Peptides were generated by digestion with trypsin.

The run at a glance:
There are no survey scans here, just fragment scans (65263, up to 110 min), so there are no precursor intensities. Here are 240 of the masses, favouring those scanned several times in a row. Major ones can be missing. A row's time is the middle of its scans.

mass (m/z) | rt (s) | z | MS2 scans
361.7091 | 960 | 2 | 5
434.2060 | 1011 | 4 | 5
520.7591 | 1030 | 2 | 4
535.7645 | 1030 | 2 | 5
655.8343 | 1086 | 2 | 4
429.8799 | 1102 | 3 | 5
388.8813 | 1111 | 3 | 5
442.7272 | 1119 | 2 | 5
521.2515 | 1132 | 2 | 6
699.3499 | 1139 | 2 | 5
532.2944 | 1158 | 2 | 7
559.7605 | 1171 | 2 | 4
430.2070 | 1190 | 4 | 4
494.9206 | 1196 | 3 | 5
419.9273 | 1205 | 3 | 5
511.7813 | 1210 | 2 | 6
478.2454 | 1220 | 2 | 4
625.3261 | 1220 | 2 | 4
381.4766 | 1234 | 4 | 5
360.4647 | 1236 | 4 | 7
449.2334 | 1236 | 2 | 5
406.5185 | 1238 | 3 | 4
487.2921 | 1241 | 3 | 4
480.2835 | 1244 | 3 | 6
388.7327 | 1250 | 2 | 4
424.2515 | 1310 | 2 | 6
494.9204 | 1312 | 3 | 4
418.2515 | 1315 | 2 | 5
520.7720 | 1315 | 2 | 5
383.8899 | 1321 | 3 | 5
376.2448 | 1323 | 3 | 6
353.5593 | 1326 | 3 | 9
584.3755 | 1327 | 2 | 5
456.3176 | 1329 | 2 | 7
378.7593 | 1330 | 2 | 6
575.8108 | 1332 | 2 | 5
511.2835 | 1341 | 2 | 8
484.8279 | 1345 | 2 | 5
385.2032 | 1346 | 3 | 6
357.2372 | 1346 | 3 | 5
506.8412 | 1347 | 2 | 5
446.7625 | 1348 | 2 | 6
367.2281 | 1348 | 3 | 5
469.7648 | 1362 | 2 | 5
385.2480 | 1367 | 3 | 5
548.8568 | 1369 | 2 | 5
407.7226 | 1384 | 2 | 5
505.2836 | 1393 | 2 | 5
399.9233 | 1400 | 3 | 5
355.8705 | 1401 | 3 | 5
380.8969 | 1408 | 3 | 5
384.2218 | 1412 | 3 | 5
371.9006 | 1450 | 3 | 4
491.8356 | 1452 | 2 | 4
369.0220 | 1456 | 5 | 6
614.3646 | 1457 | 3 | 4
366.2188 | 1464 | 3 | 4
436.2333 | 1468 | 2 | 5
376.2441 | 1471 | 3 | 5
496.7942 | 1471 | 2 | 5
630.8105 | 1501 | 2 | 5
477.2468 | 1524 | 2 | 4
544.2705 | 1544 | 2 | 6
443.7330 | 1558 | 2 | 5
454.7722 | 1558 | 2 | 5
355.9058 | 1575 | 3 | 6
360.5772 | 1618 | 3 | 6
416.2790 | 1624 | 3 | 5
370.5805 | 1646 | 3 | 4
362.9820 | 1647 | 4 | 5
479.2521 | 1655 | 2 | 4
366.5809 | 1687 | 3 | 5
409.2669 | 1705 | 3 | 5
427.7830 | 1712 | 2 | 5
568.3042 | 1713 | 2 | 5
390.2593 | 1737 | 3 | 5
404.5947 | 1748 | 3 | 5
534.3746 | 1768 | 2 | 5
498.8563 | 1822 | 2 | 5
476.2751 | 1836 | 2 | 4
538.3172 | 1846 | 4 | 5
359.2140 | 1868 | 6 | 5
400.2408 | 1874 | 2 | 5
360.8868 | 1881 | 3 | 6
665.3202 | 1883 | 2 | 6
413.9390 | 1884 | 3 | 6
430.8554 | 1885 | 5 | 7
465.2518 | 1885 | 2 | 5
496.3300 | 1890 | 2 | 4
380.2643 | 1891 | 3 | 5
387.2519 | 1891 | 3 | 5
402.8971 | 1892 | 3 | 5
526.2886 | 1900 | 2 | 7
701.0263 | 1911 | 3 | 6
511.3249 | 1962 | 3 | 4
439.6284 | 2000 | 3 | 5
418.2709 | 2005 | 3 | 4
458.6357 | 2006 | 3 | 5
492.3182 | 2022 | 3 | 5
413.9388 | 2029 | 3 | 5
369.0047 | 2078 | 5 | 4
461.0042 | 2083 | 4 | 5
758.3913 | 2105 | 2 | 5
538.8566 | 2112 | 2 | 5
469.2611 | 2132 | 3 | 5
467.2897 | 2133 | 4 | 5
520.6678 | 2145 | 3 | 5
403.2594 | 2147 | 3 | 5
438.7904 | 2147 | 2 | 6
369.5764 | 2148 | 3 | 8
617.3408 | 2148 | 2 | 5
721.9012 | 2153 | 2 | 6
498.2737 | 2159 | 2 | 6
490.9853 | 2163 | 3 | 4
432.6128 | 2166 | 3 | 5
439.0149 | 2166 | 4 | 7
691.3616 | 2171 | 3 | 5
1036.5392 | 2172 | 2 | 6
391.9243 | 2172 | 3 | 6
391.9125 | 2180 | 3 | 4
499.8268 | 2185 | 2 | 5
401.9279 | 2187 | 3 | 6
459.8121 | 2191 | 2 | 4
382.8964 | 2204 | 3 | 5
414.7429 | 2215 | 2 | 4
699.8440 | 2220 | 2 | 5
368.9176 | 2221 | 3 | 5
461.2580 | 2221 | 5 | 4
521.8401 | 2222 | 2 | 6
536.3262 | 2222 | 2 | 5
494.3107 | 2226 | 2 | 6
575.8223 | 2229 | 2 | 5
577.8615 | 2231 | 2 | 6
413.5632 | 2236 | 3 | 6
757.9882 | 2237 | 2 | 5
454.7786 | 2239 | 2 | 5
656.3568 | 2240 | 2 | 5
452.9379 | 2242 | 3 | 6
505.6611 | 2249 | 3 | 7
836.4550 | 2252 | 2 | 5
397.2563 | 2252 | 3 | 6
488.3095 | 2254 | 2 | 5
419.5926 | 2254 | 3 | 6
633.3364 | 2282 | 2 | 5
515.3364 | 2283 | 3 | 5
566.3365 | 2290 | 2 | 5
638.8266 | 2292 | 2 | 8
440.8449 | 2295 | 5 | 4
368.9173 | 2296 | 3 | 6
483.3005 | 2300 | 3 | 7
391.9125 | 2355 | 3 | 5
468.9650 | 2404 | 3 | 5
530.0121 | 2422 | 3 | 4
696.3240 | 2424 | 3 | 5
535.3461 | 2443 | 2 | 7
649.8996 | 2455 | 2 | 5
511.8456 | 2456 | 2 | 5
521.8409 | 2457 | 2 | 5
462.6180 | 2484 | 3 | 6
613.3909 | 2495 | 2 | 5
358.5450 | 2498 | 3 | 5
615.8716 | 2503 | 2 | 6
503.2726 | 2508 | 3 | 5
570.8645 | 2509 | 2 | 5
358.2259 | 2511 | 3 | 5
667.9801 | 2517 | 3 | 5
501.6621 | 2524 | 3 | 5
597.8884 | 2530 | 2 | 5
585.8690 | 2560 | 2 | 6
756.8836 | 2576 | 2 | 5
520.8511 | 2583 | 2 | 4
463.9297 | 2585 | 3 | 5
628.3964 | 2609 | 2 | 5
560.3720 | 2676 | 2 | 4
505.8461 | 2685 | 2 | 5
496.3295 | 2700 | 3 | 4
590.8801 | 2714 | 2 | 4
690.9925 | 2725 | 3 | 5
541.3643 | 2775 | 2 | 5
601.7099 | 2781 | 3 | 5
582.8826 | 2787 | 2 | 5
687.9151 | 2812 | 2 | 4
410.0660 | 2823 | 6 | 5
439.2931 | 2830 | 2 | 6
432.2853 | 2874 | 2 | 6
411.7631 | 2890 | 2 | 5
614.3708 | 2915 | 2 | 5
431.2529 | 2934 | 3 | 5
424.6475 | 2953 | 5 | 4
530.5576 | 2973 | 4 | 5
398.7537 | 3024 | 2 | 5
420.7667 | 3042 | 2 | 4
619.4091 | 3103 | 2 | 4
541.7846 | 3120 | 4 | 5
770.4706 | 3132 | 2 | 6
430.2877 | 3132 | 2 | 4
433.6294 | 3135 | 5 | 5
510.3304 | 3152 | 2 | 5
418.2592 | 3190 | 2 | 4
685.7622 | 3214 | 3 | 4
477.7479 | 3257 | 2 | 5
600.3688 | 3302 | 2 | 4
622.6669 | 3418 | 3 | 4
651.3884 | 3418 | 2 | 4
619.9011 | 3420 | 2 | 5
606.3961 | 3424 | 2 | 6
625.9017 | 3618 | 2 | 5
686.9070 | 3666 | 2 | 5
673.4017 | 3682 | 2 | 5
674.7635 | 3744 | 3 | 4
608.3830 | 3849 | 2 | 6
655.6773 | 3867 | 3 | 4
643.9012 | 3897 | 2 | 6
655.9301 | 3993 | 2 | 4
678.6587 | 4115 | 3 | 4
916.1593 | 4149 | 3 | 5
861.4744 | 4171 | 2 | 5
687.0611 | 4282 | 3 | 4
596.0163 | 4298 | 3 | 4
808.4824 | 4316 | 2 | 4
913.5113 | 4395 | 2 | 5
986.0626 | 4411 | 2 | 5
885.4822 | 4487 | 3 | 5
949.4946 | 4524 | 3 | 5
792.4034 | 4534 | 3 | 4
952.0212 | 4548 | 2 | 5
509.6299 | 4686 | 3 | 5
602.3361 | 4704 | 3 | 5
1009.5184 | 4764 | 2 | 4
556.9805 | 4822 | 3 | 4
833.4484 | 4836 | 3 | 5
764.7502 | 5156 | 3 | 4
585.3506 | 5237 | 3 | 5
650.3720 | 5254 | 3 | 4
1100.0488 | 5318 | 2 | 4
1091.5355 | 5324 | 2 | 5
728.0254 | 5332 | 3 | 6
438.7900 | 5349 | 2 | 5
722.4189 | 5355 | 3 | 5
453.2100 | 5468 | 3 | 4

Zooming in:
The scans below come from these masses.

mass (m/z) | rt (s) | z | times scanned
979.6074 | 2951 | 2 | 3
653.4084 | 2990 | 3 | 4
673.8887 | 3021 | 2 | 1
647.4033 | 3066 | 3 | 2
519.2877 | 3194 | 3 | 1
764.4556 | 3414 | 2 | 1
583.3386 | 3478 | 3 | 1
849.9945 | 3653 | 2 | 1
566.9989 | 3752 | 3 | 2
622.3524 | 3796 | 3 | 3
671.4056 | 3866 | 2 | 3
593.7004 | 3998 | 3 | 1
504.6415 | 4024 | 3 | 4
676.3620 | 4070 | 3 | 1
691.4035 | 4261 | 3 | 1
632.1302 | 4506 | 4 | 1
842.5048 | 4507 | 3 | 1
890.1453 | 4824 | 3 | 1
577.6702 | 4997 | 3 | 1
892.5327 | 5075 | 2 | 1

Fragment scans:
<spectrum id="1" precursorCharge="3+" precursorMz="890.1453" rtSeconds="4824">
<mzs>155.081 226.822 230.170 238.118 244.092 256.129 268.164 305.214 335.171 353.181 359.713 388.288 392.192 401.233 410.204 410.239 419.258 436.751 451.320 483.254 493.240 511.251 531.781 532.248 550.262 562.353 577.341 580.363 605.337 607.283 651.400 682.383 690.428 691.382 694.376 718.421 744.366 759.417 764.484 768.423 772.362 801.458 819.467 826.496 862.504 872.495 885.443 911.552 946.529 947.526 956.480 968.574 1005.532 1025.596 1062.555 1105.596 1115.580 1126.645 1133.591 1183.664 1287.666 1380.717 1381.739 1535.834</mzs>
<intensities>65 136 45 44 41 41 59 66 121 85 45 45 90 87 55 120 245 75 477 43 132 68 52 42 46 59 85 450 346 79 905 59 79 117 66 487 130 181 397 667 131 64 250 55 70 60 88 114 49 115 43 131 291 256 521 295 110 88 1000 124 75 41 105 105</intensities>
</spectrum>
Suggested sequence: (+304.21)-NWLTADGAPGPTGTGGFIAEK(+304.21) 0.99
Ion assignments: 155.08 is PG internal, 238.12 is GPT-H2O internal, 244.09 is ADG internal, 256.13 is GPT internal, 305.21 is intact tag, 353.18 is PGPT internal, 410.20 is PGPTG internal, 419.26 is b1, 451.32 is y1, 511.25 is PGPTGT internal, 562.35 is y2-H2O, 577.34 is a2, 580.36 is y2, 605.34 is b2, 651.40 is y3, 682.38 is y11-H2O^2+, 690.43 is a3, 691.38 is y11^2+, 718.42 is b3, 759.42 is y13-H2O^2+, 764.48 is y4, 768.42 is y13^2+, 801.46 is b4-H2O, 819.47 is b4, 872.50 is b5-H2O, 911.55 is y5, 968.57 is y6, 1005.53 is b6, 1025.60 is y7, 1062.56 is b7, 1105.60 is a8, 1115.58 is b8-H2O, 1126.65 is y8, 1133.59 is b8, 1183.66 is y9, 1287.67 is b10, 1535.83 is y13

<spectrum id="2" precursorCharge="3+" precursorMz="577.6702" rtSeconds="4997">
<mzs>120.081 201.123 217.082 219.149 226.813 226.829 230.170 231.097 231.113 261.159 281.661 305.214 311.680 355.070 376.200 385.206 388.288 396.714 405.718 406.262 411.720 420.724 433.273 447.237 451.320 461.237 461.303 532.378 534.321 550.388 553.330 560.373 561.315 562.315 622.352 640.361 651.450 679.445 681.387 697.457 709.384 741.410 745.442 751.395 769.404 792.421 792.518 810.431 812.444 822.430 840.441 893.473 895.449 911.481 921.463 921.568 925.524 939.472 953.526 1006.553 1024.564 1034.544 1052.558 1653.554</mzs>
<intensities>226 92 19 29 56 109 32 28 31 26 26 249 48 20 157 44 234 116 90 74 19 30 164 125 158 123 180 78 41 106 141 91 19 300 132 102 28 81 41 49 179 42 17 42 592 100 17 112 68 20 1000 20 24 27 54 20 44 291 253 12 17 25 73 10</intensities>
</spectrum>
Suggested sequence: none found

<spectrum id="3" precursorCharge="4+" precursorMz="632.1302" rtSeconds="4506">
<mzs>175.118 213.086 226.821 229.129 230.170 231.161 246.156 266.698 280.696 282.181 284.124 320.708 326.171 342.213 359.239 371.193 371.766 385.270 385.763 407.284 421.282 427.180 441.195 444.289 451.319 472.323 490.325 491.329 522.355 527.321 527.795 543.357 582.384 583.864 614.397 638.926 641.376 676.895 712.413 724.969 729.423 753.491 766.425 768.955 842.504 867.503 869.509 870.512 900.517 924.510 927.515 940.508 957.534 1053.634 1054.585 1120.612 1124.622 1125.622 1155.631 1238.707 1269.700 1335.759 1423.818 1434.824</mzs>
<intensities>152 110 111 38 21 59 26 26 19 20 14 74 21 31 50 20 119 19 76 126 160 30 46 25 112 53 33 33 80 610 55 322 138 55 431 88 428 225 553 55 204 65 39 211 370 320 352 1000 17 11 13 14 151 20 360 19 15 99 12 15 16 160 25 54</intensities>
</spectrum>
Suggested sequence: (+304.21)-IK(+304.21)ELALATPDVDEAK(+304.21) 0.90
Ion assignments: 451.32 is y1, 490.33 is b3^2+, 522.36 is y2, 582.38 is b5^2+, 638.93 is b6^2+, 724.97 is b8^2+, 766.43 is y4
Further peaks fit a co-eluting peptide: (+304.21)-RVPLAPDIDAAIIAR [z=3] - 175.12 is y1, 246.16 is y2, 359.24 is y3, 472.32 is y4, 543.36 is y5, 614.40 is y6, 729.42 is y7, 842.50 is y8, 957.53 is y9, 1053.63 is b7, 1054.59 is y10, 1125.62 is y11, 1238.71 is y12, 1335.76 is y13, 1423.82 is b11, 1434.82 is y14

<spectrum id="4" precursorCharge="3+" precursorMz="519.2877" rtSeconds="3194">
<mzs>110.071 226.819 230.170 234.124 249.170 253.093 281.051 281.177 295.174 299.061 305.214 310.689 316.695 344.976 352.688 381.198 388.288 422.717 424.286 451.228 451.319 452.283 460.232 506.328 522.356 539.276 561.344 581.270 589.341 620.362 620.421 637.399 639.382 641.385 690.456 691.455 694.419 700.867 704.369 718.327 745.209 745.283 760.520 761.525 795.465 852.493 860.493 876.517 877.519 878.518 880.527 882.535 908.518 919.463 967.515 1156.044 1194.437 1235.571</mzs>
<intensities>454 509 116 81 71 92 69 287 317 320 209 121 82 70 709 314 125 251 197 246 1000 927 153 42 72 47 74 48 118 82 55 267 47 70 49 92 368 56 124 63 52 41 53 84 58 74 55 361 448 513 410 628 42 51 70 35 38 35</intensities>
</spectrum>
Suggested sequence: (+304.21)-FHDGTGWK(+304.21) 0.99
Ion assignments: 110.07 is immonium H, 253.09 is HD internal, 295.17 is b2^2+, 305.21 is intact tag, 310.69 is y2-NH3^2+, 352.69 is b3^2+, 381.20 is b4^2+, 422.72 is b5-H2O^2+, 424.29 is a1, 451.23 is b6-H2O^2+, 451.32 is y1, 452.28 is b1, 460.23 is b6^2+, 561.34 is a2, 589.34 is b2, 637.40 is y2, 694.42 is y3, 704.37 is b3, 795.47 is y4, 852.49 is y5, 919.46 is b6, 967.52 is y6

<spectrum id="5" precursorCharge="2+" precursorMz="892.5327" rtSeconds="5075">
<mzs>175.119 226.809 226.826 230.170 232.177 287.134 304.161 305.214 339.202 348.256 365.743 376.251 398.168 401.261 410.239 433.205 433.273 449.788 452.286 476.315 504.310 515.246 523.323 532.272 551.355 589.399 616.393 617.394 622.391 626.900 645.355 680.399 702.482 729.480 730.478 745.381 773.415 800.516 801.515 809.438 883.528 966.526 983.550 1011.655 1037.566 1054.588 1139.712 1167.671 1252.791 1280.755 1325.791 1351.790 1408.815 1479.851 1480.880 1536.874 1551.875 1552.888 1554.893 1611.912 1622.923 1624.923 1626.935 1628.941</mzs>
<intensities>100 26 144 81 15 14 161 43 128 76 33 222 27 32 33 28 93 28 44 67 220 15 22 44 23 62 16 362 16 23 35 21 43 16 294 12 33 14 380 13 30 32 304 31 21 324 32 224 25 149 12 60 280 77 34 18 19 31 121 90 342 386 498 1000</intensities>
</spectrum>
Suggested sequence: (+304.21)-AGALIAPIQIVEER 0.99
Ion assignments: 175.12 is y1, 287.13 is y2-NH3, 304.16 is y2, 305.21 is intact tag, 339.20 is PIQ internal, 348.26 is a1, 376.25 is b1, 410.24 is APIQ internal, 433.21 is y3, 433.27 is b2, 452.29 is PIQI internal, 476.32 is a3, 504.31 is b3, 515.25 is y4-NH3, 532.27 is y4, 551.36 is PIQIV internal, 589.40 is a4, 617.39 is b4, 645.36 is y5, 680.40 is PIQIVE internal, 702.48 is a5, 730.48 is b5, 773.42 is y6, 801.52 is b6, 883.53 is precursor-H2O^2+, 966.53 is y8-NH3, 983.55 is y8, 1011.66 is b8, 1037.57 is y9-NH3, 1054.59 is y9, 1139.71 is b9, 1167.67 is y10, 1252.79 is b10, 1280.76 is y11, 1351.79 is y12, 1408.82 is y13

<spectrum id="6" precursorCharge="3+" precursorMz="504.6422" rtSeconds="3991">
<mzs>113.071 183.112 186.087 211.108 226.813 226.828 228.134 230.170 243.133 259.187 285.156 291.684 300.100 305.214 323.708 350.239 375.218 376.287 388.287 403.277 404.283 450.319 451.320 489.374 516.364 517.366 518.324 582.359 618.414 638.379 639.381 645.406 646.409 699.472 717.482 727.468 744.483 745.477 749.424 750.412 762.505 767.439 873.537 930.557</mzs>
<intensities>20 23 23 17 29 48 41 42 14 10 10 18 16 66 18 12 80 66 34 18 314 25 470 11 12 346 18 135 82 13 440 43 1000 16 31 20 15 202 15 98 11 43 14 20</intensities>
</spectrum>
Suggested sequence: (+304.21)-VLEVQGMK(+304.21) 0.99
Ion assignments: 186.09 is QG internal, 228.13 is VQ internal, 243.13 is LE internal, 285.16 is VQG internal, 291.68 is y2^2+, 305.21 is intact tag, 376.29 is a1, 404.28 is b1, 451.32 is y1, 489.37 is a2, 517.37 is b2, 582.36 is y2, 618.41 is a3, 639.38 is y3, 646.41 is b3, 717.48 is a4, 727.47 is b4-H2O, 745.48 is b4, 749.42 is y4-H2O, 750.41 is y4-NH3, 767.44 is y4, 873.54 is b5, 930.56 is b6

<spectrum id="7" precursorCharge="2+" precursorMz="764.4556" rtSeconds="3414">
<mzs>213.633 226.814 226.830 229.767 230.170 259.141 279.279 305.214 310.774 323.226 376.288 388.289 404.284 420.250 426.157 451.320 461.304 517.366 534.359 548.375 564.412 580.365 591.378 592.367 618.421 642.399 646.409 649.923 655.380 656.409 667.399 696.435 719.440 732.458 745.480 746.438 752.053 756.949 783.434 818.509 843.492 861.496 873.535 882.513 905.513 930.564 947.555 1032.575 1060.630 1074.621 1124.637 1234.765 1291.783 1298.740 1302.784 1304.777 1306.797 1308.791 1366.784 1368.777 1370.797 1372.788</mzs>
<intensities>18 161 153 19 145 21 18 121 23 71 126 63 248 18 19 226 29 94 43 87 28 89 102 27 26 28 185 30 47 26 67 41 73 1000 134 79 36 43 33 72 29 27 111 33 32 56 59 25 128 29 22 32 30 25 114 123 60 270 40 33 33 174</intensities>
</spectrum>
Compared with scan 6, the neutral mass is about 15.99 Da heavier. Shared peaks include that scan's b1, b2, b3, b4, b5, b6 and y1. Shifted by that mass: that scan's y3 to 655.38, y4 to 783.43.
Suggested sequence: (+304.21)-VLEVQGM(+15.99)K(+304.21) 0.99
Ion assignments: 305.21 is intact tag, 376.29 is a1, 404.28 is b1, 451.32 is y1, 517.37 is b2, 534.36 is y2-CH4SO, 591.38 is y3-CH4SO, 618.42 is a3, 646.41 is b3, 655.38 is y3, 719.44 is y4-CH4SO, 732.46 is precursor-CH4SO^2+, 745.48 is b4, 783.43 is y4, 818.51 is y5-CH4SO, 873.54 is b5, 882.51 is y5, 930.56 is b6, 947.56 is y6-CH4SO, 1060.63 is y7-CH4SO, 1124.64 is y7

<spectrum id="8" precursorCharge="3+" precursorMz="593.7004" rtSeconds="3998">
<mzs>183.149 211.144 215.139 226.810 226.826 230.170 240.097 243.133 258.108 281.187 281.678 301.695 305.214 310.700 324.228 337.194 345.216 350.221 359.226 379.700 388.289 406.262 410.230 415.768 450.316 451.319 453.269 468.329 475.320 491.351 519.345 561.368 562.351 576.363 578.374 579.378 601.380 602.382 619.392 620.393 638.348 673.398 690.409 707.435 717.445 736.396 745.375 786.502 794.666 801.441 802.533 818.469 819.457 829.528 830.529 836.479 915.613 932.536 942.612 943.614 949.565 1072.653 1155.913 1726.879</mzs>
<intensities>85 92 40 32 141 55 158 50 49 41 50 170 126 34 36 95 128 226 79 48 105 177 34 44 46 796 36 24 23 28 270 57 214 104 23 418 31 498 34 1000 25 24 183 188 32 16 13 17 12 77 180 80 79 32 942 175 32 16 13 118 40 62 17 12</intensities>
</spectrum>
Suggested sequence: (+304.21)-TITPLIEQQK(+304.21) 0.99
Ion assignments: 183.15 is PL-CO internal, 211.14 is PL internal, 215.14 is IT internal, 240.10 is EQ-H2O internal, 243.13 is IE internal, 258.11 is EQ internal, 281.68 is y2-NH3^2+, 305.21 is intact tag, 324.23 is PLI internal, 406.26 is b1, 410.23 is y4-NH3^2+, 451.32 is y1, 453.27 is PLIE internal, 491.35 is a2, 519.35 is b2, 561.37 is y2-H2O, 562.35 is y2-NH3, 579.38 is y2, 602.38 is b3-H2O, 620.39 is b3, 690.41 is y3-NH3, 707.44 is y3, 717.45 is b4, 802.53 is a5, 818.47 is y4-H2O, 819.46 is y4-NH3, 830.53 is b5, 836.48 is y4, 915.61 is a6, 932.54 is y5-NH3, 943.61 is b6, 949.57 is y5, 1072.65 is b7

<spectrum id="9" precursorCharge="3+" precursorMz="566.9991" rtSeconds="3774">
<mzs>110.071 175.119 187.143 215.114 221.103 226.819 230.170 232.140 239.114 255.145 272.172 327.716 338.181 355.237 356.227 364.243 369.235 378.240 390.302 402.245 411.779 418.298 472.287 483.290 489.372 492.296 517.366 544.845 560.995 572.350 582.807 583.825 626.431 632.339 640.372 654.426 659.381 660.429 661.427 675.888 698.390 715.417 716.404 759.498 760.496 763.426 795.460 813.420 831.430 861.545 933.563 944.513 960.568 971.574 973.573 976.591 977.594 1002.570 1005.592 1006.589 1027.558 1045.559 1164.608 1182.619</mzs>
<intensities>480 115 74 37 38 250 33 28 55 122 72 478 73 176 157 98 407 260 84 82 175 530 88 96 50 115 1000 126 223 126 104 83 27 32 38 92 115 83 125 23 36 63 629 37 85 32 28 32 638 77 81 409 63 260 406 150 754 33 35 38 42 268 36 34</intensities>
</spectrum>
Suggested sequence: (+304.21)-LVHTLN(+0.98)GSGLAVGR 0.99
Ion assignments: 110.07 is immonium H, 175.12 is y1, 215.11 is y2-NH3, 221.10 is HT-H2O internal, 232.14 is y2, 239.11 is HT internal, 327.72 is b3^2+, 338.18 is VHT internal, 369.24 is b4-H2O^2+, 378.24 is b4^2+, 390.30 is a1, 402.25 is y4, 418.30 is b1, 483.29 is b6-H2O^2+, 489.37 is a2, 492.30 is b6^2+, 517.37 is b2, 561.00 is precursor-H2O^3+, 572.35 is y6, 582.81 is y12-H2O^2+, 583.83 is b9-H2O^2+, 626.43 is a3, 632.34 is y13-H2O^2+, 640.37 is b10-H2O^2+, 654.43 is b3, 659.38 is y7, 675.89 is b11-H2O^2+, 698.39 is y8-H2O, 716.40 is y8, 813.42 is y9-H2O, 831.43 is y9, 944.51 is y10, 1027.56 is y11-H2O, 1045.56 is y11, 1164.61 is y12-H2O, 1182.62 is y12

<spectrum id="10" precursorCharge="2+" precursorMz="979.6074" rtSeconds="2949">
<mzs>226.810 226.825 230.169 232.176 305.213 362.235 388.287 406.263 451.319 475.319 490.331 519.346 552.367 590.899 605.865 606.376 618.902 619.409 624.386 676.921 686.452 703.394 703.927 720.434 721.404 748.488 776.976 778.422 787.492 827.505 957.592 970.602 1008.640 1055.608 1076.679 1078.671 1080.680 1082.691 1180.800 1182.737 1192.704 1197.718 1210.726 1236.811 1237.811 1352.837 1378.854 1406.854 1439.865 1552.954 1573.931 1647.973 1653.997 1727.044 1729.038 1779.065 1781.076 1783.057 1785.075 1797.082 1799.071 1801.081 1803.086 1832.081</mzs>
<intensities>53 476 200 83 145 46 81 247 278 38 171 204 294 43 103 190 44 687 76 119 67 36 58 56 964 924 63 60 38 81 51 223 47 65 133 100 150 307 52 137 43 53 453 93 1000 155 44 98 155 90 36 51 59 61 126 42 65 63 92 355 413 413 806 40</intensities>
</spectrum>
Suggested sequence: (+304.21)-TLSN(+0.98)GK(+304.21)PVTK(+304.21) 0.99
Ion assignments: 305.21 is intact tag, 406.26 is b1, 451.32 is y1, 490.33 is GK(+304.21) internal, 519.35 is b2, 552.37 is y2, 590.90 is y5^2+, 605.87 is b6^2+, 606.38 is b3, 619.41 is y6^2+, 676.92 is y7^2+, 686.45 is GK(+304.21)PV internal, 703.39 is b4-H2O, 703.93 is b8^2+, 720.43 is y8^2+, 721.40 is b4, 748.49 is y4, 776.98 is y9^2+, 778.42 is b5, 970.60 is precursor-H2O^2+, 1180.80 is y5, 1182.74 is a6, 1210.73 is b6, 1237.81 is y6, 1352.84 is y7, 1378.85 is a8, 1406.85 is b8, 1439.87 is y8, 1552.95 is y9

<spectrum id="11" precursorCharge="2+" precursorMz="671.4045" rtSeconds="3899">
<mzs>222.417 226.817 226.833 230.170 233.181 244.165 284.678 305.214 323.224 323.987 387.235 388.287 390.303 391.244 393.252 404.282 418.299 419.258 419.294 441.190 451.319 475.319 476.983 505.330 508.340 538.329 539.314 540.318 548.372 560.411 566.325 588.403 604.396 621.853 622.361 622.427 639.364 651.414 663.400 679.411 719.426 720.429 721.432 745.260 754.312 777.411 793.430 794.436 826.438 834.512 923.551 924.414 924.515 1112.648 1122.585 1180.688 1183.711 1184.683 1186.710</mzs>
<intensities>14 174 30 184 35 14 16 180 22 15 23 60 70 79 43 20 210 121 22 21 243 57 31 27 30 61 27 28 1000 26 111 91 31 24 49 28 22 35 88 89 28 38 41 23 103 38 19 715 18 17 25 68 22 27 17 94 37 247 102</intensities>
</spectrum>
Suggested sequence: (+304.21)-LGFGDPK(+304.21) 0.99
Ion assignments: 305.21 is intact tag, 390.30 is a1, 418.30 is b1, 451.32 is y1, 475.32 is b2, 548.37 is y2, 651.41 is a4, 663.40 is y3, 679.41 is b4, 720.43 is y4, 794.44 is b5, 924.52 is y6

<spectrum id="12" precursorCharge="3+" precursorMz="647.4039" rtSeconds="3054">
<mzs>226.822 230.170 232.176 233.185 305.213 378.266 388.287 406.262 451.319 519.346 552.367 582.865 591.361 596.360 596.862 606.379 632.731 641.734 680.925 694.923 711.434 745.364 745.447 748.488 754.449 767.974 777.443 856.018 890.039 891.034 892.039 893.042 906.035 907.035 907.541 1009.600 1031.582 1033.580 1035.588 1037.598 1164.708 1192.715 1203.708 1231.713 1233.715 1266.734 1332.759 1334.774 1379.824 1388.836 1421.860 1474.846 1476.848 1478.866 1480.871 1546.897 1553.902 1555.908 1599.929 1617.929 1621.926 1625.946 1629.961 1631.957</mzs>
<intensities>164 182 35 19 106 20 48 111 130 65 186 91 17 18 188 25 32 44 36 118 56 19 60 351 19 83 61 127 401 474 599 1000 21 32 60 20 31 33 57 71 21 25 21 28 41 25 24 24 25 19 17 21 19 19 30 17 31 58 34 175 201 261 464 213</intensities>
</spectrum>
Relative to scan 10, the neutral mass is about 18.01 Da lighter. The peaks in common include scan 10's b1, b2, b3, y1, y2 and y4. Moved by the same mass, divided by the ion's charge: that scan's b6 to 1192.72, b6^2+ to 596.86, b8 to 1388.84, b8^2+ to 694.92, y8 to 1421.86.
Suggested sequence: (+304.21)-TLSN(-17.03)GK(+304.21)PVTK(+304.21) 0.70
Ion assignments: 305.21 is intact tag, 378.27 is a1, 406.26 is b1, 451.32 is y1, 519.35 is b2, 552.37 is y2, 596.86 is b6^2+, 606.38 is b3, 641.73 is precursor-NH3^3+, 694.92 is b8^2+, 711.43 is y8^2+, 745.45 is b9^2+, 748.49 is y4, 767.97 is y9^2+, 1192.72 is b6, 1388.84 is b8, 1421.86 is y8

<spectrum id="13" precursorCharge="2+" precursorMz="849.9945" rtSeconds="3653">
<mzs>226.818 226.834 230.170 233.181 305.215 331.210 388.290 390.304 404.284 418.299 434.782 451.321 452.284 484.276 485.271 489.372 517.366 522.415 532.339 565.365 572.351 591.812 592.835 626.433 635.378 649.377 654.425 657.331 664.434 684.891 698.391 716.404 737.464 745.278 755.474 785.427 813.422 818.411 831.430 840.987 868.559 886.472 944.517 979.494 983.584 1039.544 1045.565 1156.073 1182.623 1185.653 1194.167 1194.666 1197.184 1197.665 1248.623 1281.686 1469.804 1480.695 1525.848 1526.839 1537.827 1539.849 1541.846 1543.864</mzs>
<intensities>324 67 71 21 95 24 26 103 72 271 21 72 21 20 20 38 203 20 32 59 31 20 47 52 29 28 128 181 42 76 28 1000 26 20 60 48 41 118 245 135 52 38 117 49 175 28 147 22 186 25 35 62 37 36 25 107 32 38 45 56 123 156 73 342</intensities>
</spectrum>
The same neutral mass as scan 9, at another charge, but 2 min earlier. Recurring here: that scan's b2, b3, y6, y8, y9, y10, y11 and y12.
Suggested sequence: (+304.21)-LVHTLN(+0.98)GSGLAVGR 0.99
Ion assignments: 305.22 is intact tag, 331.21 is y3, 390.30 is a1, 418.30 is b1, 489.37 is a2, 517.37 is b2, 572.35 is y6, 591.81 is y12^2+, 592.84 is b9^2+, 626.43 is a3, 649.38 is b10^2+, 654.43 is b3, 684.89 is b11^2+, 698.39 is y8-H2O, 716.40 is y8, 737.46 is b4-H2O, 755.47 is b4, 813.42 is y9-H2O, 831.43 is y9, 840.99 is precursor-H2O^2+, 868.56 is b5, 944.52 is y10, 983.58 is b6, 1045.57 is y11, 1182.62 is y12, 1281.69 is y13

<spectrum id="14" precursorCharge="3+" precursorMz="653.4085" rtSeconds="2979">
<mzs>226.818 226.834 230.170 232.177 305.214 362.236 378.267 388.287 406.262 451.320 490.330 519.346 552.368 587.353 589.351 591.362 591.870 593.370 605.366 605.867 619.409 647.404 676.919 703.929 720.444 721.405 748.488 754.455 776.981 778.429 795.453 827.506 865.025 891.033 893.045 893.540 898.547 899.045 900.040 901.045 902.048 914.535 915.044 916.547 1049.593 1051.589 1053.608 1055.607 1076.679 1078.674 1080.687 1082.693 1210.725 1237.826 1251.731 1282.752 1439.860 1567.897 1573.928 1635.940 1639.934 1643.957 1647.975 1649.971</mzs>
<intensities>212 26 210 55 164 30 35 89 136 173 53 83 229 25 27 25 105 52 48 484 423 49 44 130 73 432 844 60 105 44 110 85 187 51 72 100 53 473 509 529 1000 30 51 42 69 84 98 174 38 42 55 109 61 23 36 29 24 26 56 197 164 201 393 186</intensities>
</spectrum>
Same neutral mass as scan 10, at another charge. The peaks in common include that scan's y1, y2, y4, y6^2+, y7^2+, y8, y8^2+ and y9^2+.
Suggested sequence: (+304.21)-TLSN(+0.98)GK(+304.21)PVTK(+304.21) 0.99
Ion assignments: 305.21 is intact tag, 378.27 is a1, 406.26 is b1, 451.32 is y1, 519.35 is b2, 552.37 is y2, 605.87 is b6^2+, 619.41 is y6^2+, 647.40 is precursor-H2O^3+, 676.92 is y7^2+, 703.93 is b8^2+, 720.44 is y8^2+, 721.41 is b4, 748.49 is y4, 754.46 is b9^2+, 776.98 is y9^2+, 778.43 is b5, 1210.73 is b6, 1439.86 is y8

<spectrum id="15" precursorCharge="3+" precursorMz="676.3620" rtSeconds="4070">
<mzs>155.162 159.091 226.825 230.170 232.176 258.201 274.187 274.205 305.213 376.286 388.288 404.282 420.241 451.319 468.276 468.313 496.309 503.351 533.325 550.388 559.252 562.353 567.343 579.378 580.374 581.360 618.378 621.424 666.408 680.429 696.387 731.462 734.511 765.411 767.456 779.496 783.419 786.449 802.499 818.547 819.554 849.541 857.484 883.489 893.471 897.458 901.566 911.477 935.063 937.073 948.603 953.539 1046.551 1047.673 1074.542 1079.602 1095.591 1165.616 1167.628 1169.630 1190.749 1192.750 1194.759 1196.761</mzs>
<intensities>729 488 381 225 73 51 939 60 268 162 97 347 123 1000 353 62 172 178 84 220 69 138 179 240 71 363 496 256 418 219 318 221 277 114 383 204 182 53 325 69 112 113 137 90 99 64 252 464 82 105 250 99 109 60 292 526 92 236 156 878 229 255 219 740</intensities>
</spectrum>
Suggested sequence: (+304.21)-YIN(+0.98)SQYWTSQK(+304.21) 0.99
Ion assignments: 159.09 is immonium W, 305.21 is intact tag, 451.32 is y1, 468.28 is b1, 562.35 is y2-NH3, 579.38 is y2, 581.36 is b2, 666.41 is y3, 696.39 is b3, 765.41 is b4-H2O, 767.46 is y4, 783.42 is b4, 893.47 is b5-H2O, 911.48 is b5, 953.54 is y5, 1046.55 is a6, 1074.54 is b6

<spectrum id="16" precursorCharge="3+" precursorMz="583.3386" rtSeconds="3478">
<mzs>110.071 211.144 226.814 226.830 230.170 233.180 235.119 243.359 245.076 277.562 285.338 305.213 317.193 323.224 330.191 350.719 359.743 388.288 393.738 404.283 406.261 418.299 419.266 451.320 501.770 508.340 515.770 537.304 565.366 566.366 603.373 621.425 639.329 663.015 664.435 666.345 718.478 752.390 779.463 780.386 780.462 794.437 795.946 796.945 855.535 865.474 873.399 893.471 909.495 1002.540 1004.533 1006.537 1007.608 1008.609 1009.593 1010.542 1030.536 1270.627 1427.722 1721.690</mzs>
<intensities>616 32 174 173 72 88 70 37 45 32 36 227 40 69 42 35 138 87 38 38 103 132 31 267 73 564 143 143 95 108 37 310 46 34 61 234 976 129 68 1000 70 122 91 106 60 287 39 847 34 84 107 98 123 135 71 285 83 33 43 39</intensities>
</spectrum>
Suggested sequence: (+304.21)-TMENLHPLGK(+304.21) 0.99
Ion assignments: 110.07 is immonium H, 211.14 is PL internal, 235.12 is HP internal, 305.21 is intact tag, 359.74 is y4^2+, 406.26 is b1, 451.32 is y1, 508.34 is y2, 515.77 is b6^2+, 537.30 is b2, 621.43 is y3, 666.35 is b3, 718.48 is y4, 752.39 is a4, 780.39 is b4, 855.54 is y5, 865.47 is a5, 893.47 is b5, 1002.54 is a6, 1030.54 is b6

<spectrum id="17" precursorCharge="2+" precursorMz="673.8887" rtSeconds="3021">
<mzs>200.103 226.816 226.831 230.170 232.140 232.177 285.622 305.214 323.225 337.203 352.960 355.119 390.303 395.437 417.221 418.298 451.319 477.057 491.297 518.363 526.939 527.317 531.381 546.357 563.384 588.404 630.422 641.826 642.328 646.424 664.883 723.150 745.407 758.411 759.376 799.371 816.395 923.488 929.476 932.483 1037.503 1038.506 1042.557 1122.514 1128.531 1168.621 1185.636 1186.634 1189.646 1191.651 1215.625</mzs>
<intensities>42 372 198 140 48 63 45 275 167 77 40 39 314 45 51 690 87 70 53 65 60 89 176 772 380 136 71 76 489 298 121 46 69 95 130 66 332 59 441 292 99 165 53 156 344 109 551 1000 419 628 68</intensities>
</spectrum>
Suggested sequence: (+304.21)-LLGPGSTGQGR 0.99
Ion assignments: 232.14 is y2, 305.21 is intact tag, 390.30 is a1, 417.22 is y4, 418.30 is b1, 531.38 is b2, 588.40 is b3, 664.88 is precursor-H2O^2+, 759.38 is y8, 799.37 is y9-NH3, 816.40 is y9, 929.48 is y10

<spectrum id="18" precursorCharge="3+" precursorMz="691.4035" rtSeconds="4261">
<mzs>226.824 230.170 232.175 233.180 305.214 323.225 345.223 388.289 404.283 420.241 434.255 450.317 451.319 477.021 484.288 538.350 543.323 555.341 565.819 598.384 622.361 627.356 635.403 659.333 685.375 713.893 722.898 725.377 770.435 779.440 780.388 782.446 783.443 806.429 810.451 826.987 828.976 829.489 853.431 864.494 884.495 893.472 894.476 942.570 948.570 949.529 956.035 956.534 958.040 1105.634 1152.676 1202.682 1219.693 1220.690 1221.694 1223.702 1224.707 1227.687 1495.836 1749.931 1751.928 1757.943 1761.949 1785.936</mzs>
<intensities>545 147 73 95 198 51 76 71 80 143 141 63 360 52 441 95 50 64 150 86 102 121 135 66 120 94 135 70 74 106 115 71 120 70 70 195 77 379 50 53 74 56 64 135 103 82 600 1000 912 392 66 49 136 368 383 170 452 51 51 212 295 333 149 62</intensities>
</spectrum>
Suggested sequence: (+304.21)-DK(+304.21)DYLGGSIVAGLR 0.99
Ion assignments: 305.21 is intact tag, 345.22 is y3, 420.24 is b1, 484.29 is b3^2+, 565.82 is b4^2+, 622.36 is b5^2+, 713.89 is b8-H2O^2+, 722.90 is b8^2+, 770.44 is b9-H2O^2+, 779.44 is b9^2+, 826.99 is y13^2+, 828.98 is b10^2+, 829.49 is y9, 864.49 is b11^2+, 884.50 is b12-NH3^2+, 942.57 is y10, 1105.63 is y11

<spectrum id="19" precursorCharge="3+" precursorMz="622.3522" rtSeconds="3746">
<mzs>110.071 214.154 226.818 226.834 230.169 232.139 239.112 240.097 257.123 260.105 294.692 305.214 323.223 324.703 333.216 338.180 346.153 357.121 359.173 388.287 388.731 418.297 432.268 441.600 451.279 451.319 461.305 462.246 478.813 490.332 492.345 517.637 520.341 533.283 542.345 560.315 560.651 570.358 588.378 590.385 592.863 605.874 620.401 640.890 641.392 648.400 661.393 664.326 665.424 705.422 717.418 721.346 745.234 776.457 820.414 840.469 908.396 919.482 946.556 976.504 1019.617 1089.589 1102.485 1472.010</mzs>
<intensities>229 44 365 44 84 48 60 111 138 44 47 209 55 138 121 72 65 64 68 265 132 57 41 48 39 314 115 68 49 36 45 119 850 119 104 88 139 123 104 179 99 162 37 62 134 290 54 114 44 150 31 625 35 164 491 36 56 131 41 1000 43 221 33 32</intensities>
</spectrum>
Suggested sequence: SK(+304.21)QQIGVVGMAVMGR 0.99
Ion assignments: 232.14 is y2, 257.12 is QQ internal, 260.11 is GMA internal, 305.21 is intact tag, 324.70 is b3^2+, 346.15 is y3-NH3, 359.17 is VGMA internal, 388.73 is b4^2+, 462.25 is y4, 492.35 is a2, 520.34 is b2, 533.28 is y5, 620.40 is a3, 648.40 is b3, 664.33 is y6, 721.35 is y7, 776.46 is b4, 820.41 is y8, 919.48 is y9, 946.56 is b6, 976.50 is y10, 1089.59 is y11

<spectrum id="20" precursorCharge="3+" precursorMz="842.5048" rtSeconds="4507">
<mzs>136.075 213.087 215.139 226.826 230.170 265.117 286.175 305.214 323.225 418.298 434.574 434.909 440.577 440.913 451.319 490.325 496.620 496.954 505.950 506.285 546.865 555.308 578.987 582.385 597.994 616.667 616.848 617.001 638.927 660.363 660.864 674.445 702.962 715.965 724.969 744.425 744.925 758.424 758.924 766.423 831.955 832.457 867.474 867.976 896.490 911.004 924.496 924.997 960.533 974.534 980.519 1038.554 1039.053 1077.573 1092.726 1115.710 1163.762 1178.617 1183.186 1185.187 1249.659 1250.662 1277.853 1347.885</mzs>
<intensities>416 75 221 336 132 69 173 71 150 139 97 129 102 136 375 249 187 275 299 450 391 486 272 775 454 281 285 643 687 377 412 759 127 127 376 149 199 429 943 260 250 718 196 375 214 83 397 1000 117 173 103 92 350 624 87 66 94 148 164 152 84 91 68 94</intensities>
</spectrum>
Same neutral mass as scan 3, in a different charge state and at about the same time. Recurring here: scan 3's b3^2+, b5^2+, b6^2+, b8^2+, y1 and y4.
Suggested sequence: (+304.21)-IK(+304.21)ELALATPDVDEAK(+304.21) 0.99
Ion assignments: 286.18 is LAT internal, 305.21 is intact tag, 418.30 is b1, 451.32 is y1, 490.33 is b3^2+, 546.87 is b4^2+, 582.39 is b5^2+, 638.93 is b6^2+, 674.45 is b7^2+, 715.97 is b8-H2O^2+, 724.97 is b8^2+, 766.42 is y4, 980.52 is y6, 1077.57 is y7, 1092.73 is b4, 1163.76 is b5, 1178.62 is y8, 1249.66 is y9, 1250.66 is y9 isotope, 1347.89 is b7

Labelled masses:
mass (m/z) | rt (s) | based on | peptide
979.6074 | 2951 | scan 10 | (+304.21)-TLSN(+0.98)GK(+304.21)PVTK(+304.21)
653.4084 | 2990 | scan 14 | (+304.21)-TLSN(+0.98)GK(+304.21)PVTK(+304.21)
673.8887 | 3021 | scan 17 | (+304.21)-LLGPGSTGQGR
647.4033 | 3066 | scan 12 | (+304.21)-TLSN(-17.03)GK(+304.21)PVTK(+304.21) (uncertain)
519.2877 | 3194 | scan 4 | (+304.21)-FHDGTGWK(+304.21)
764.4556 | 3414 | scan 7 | (+304.21)-VLEVQGM(+15.99)K(+304.21)
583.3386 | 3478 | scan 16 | (+304.21)-TMENLHPLGK(+304.21)
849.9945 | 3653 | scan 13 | (+304.21)-LVHTLN(+0.98)GSGLAVGR
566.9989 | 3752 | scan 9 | (+304.21)-LVHTLN(+0.98)GSGLAVGR
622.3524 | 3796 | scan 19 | SK(+304.21)QQIGVVGMAVMGR
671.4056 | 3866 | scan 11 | (+304.21)-LGFGDPK(+304.21)
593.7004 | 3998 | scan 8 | (+304.21)-TITPLIEQQK(+304.21)
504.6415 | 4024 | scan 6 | (+304.21)-VLEVQGMK(+304.21)
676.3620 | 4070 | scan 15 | (+304.21)-YIN(+0.98)SQYWTSQK(+304.21)
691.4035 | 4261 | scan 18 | (+304.21)-DK(+304.21)DYLGGSIVAGLR
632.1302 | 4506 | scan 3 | (+304.21)-IK(+304.21)ELALATPDVDEAK(+304.21)
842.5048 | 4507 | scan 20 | (+304.21)-IK(+304.21)ELALATPDVDEAK(+304.21)
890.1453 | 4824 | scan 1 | (+304.21)-NWLTADGAPGPTGTGGFIAEK(+304.21)
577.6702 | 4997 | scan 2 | unlabelled
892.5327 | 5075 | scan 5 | (+304.21)-AGALIAPIQIVEER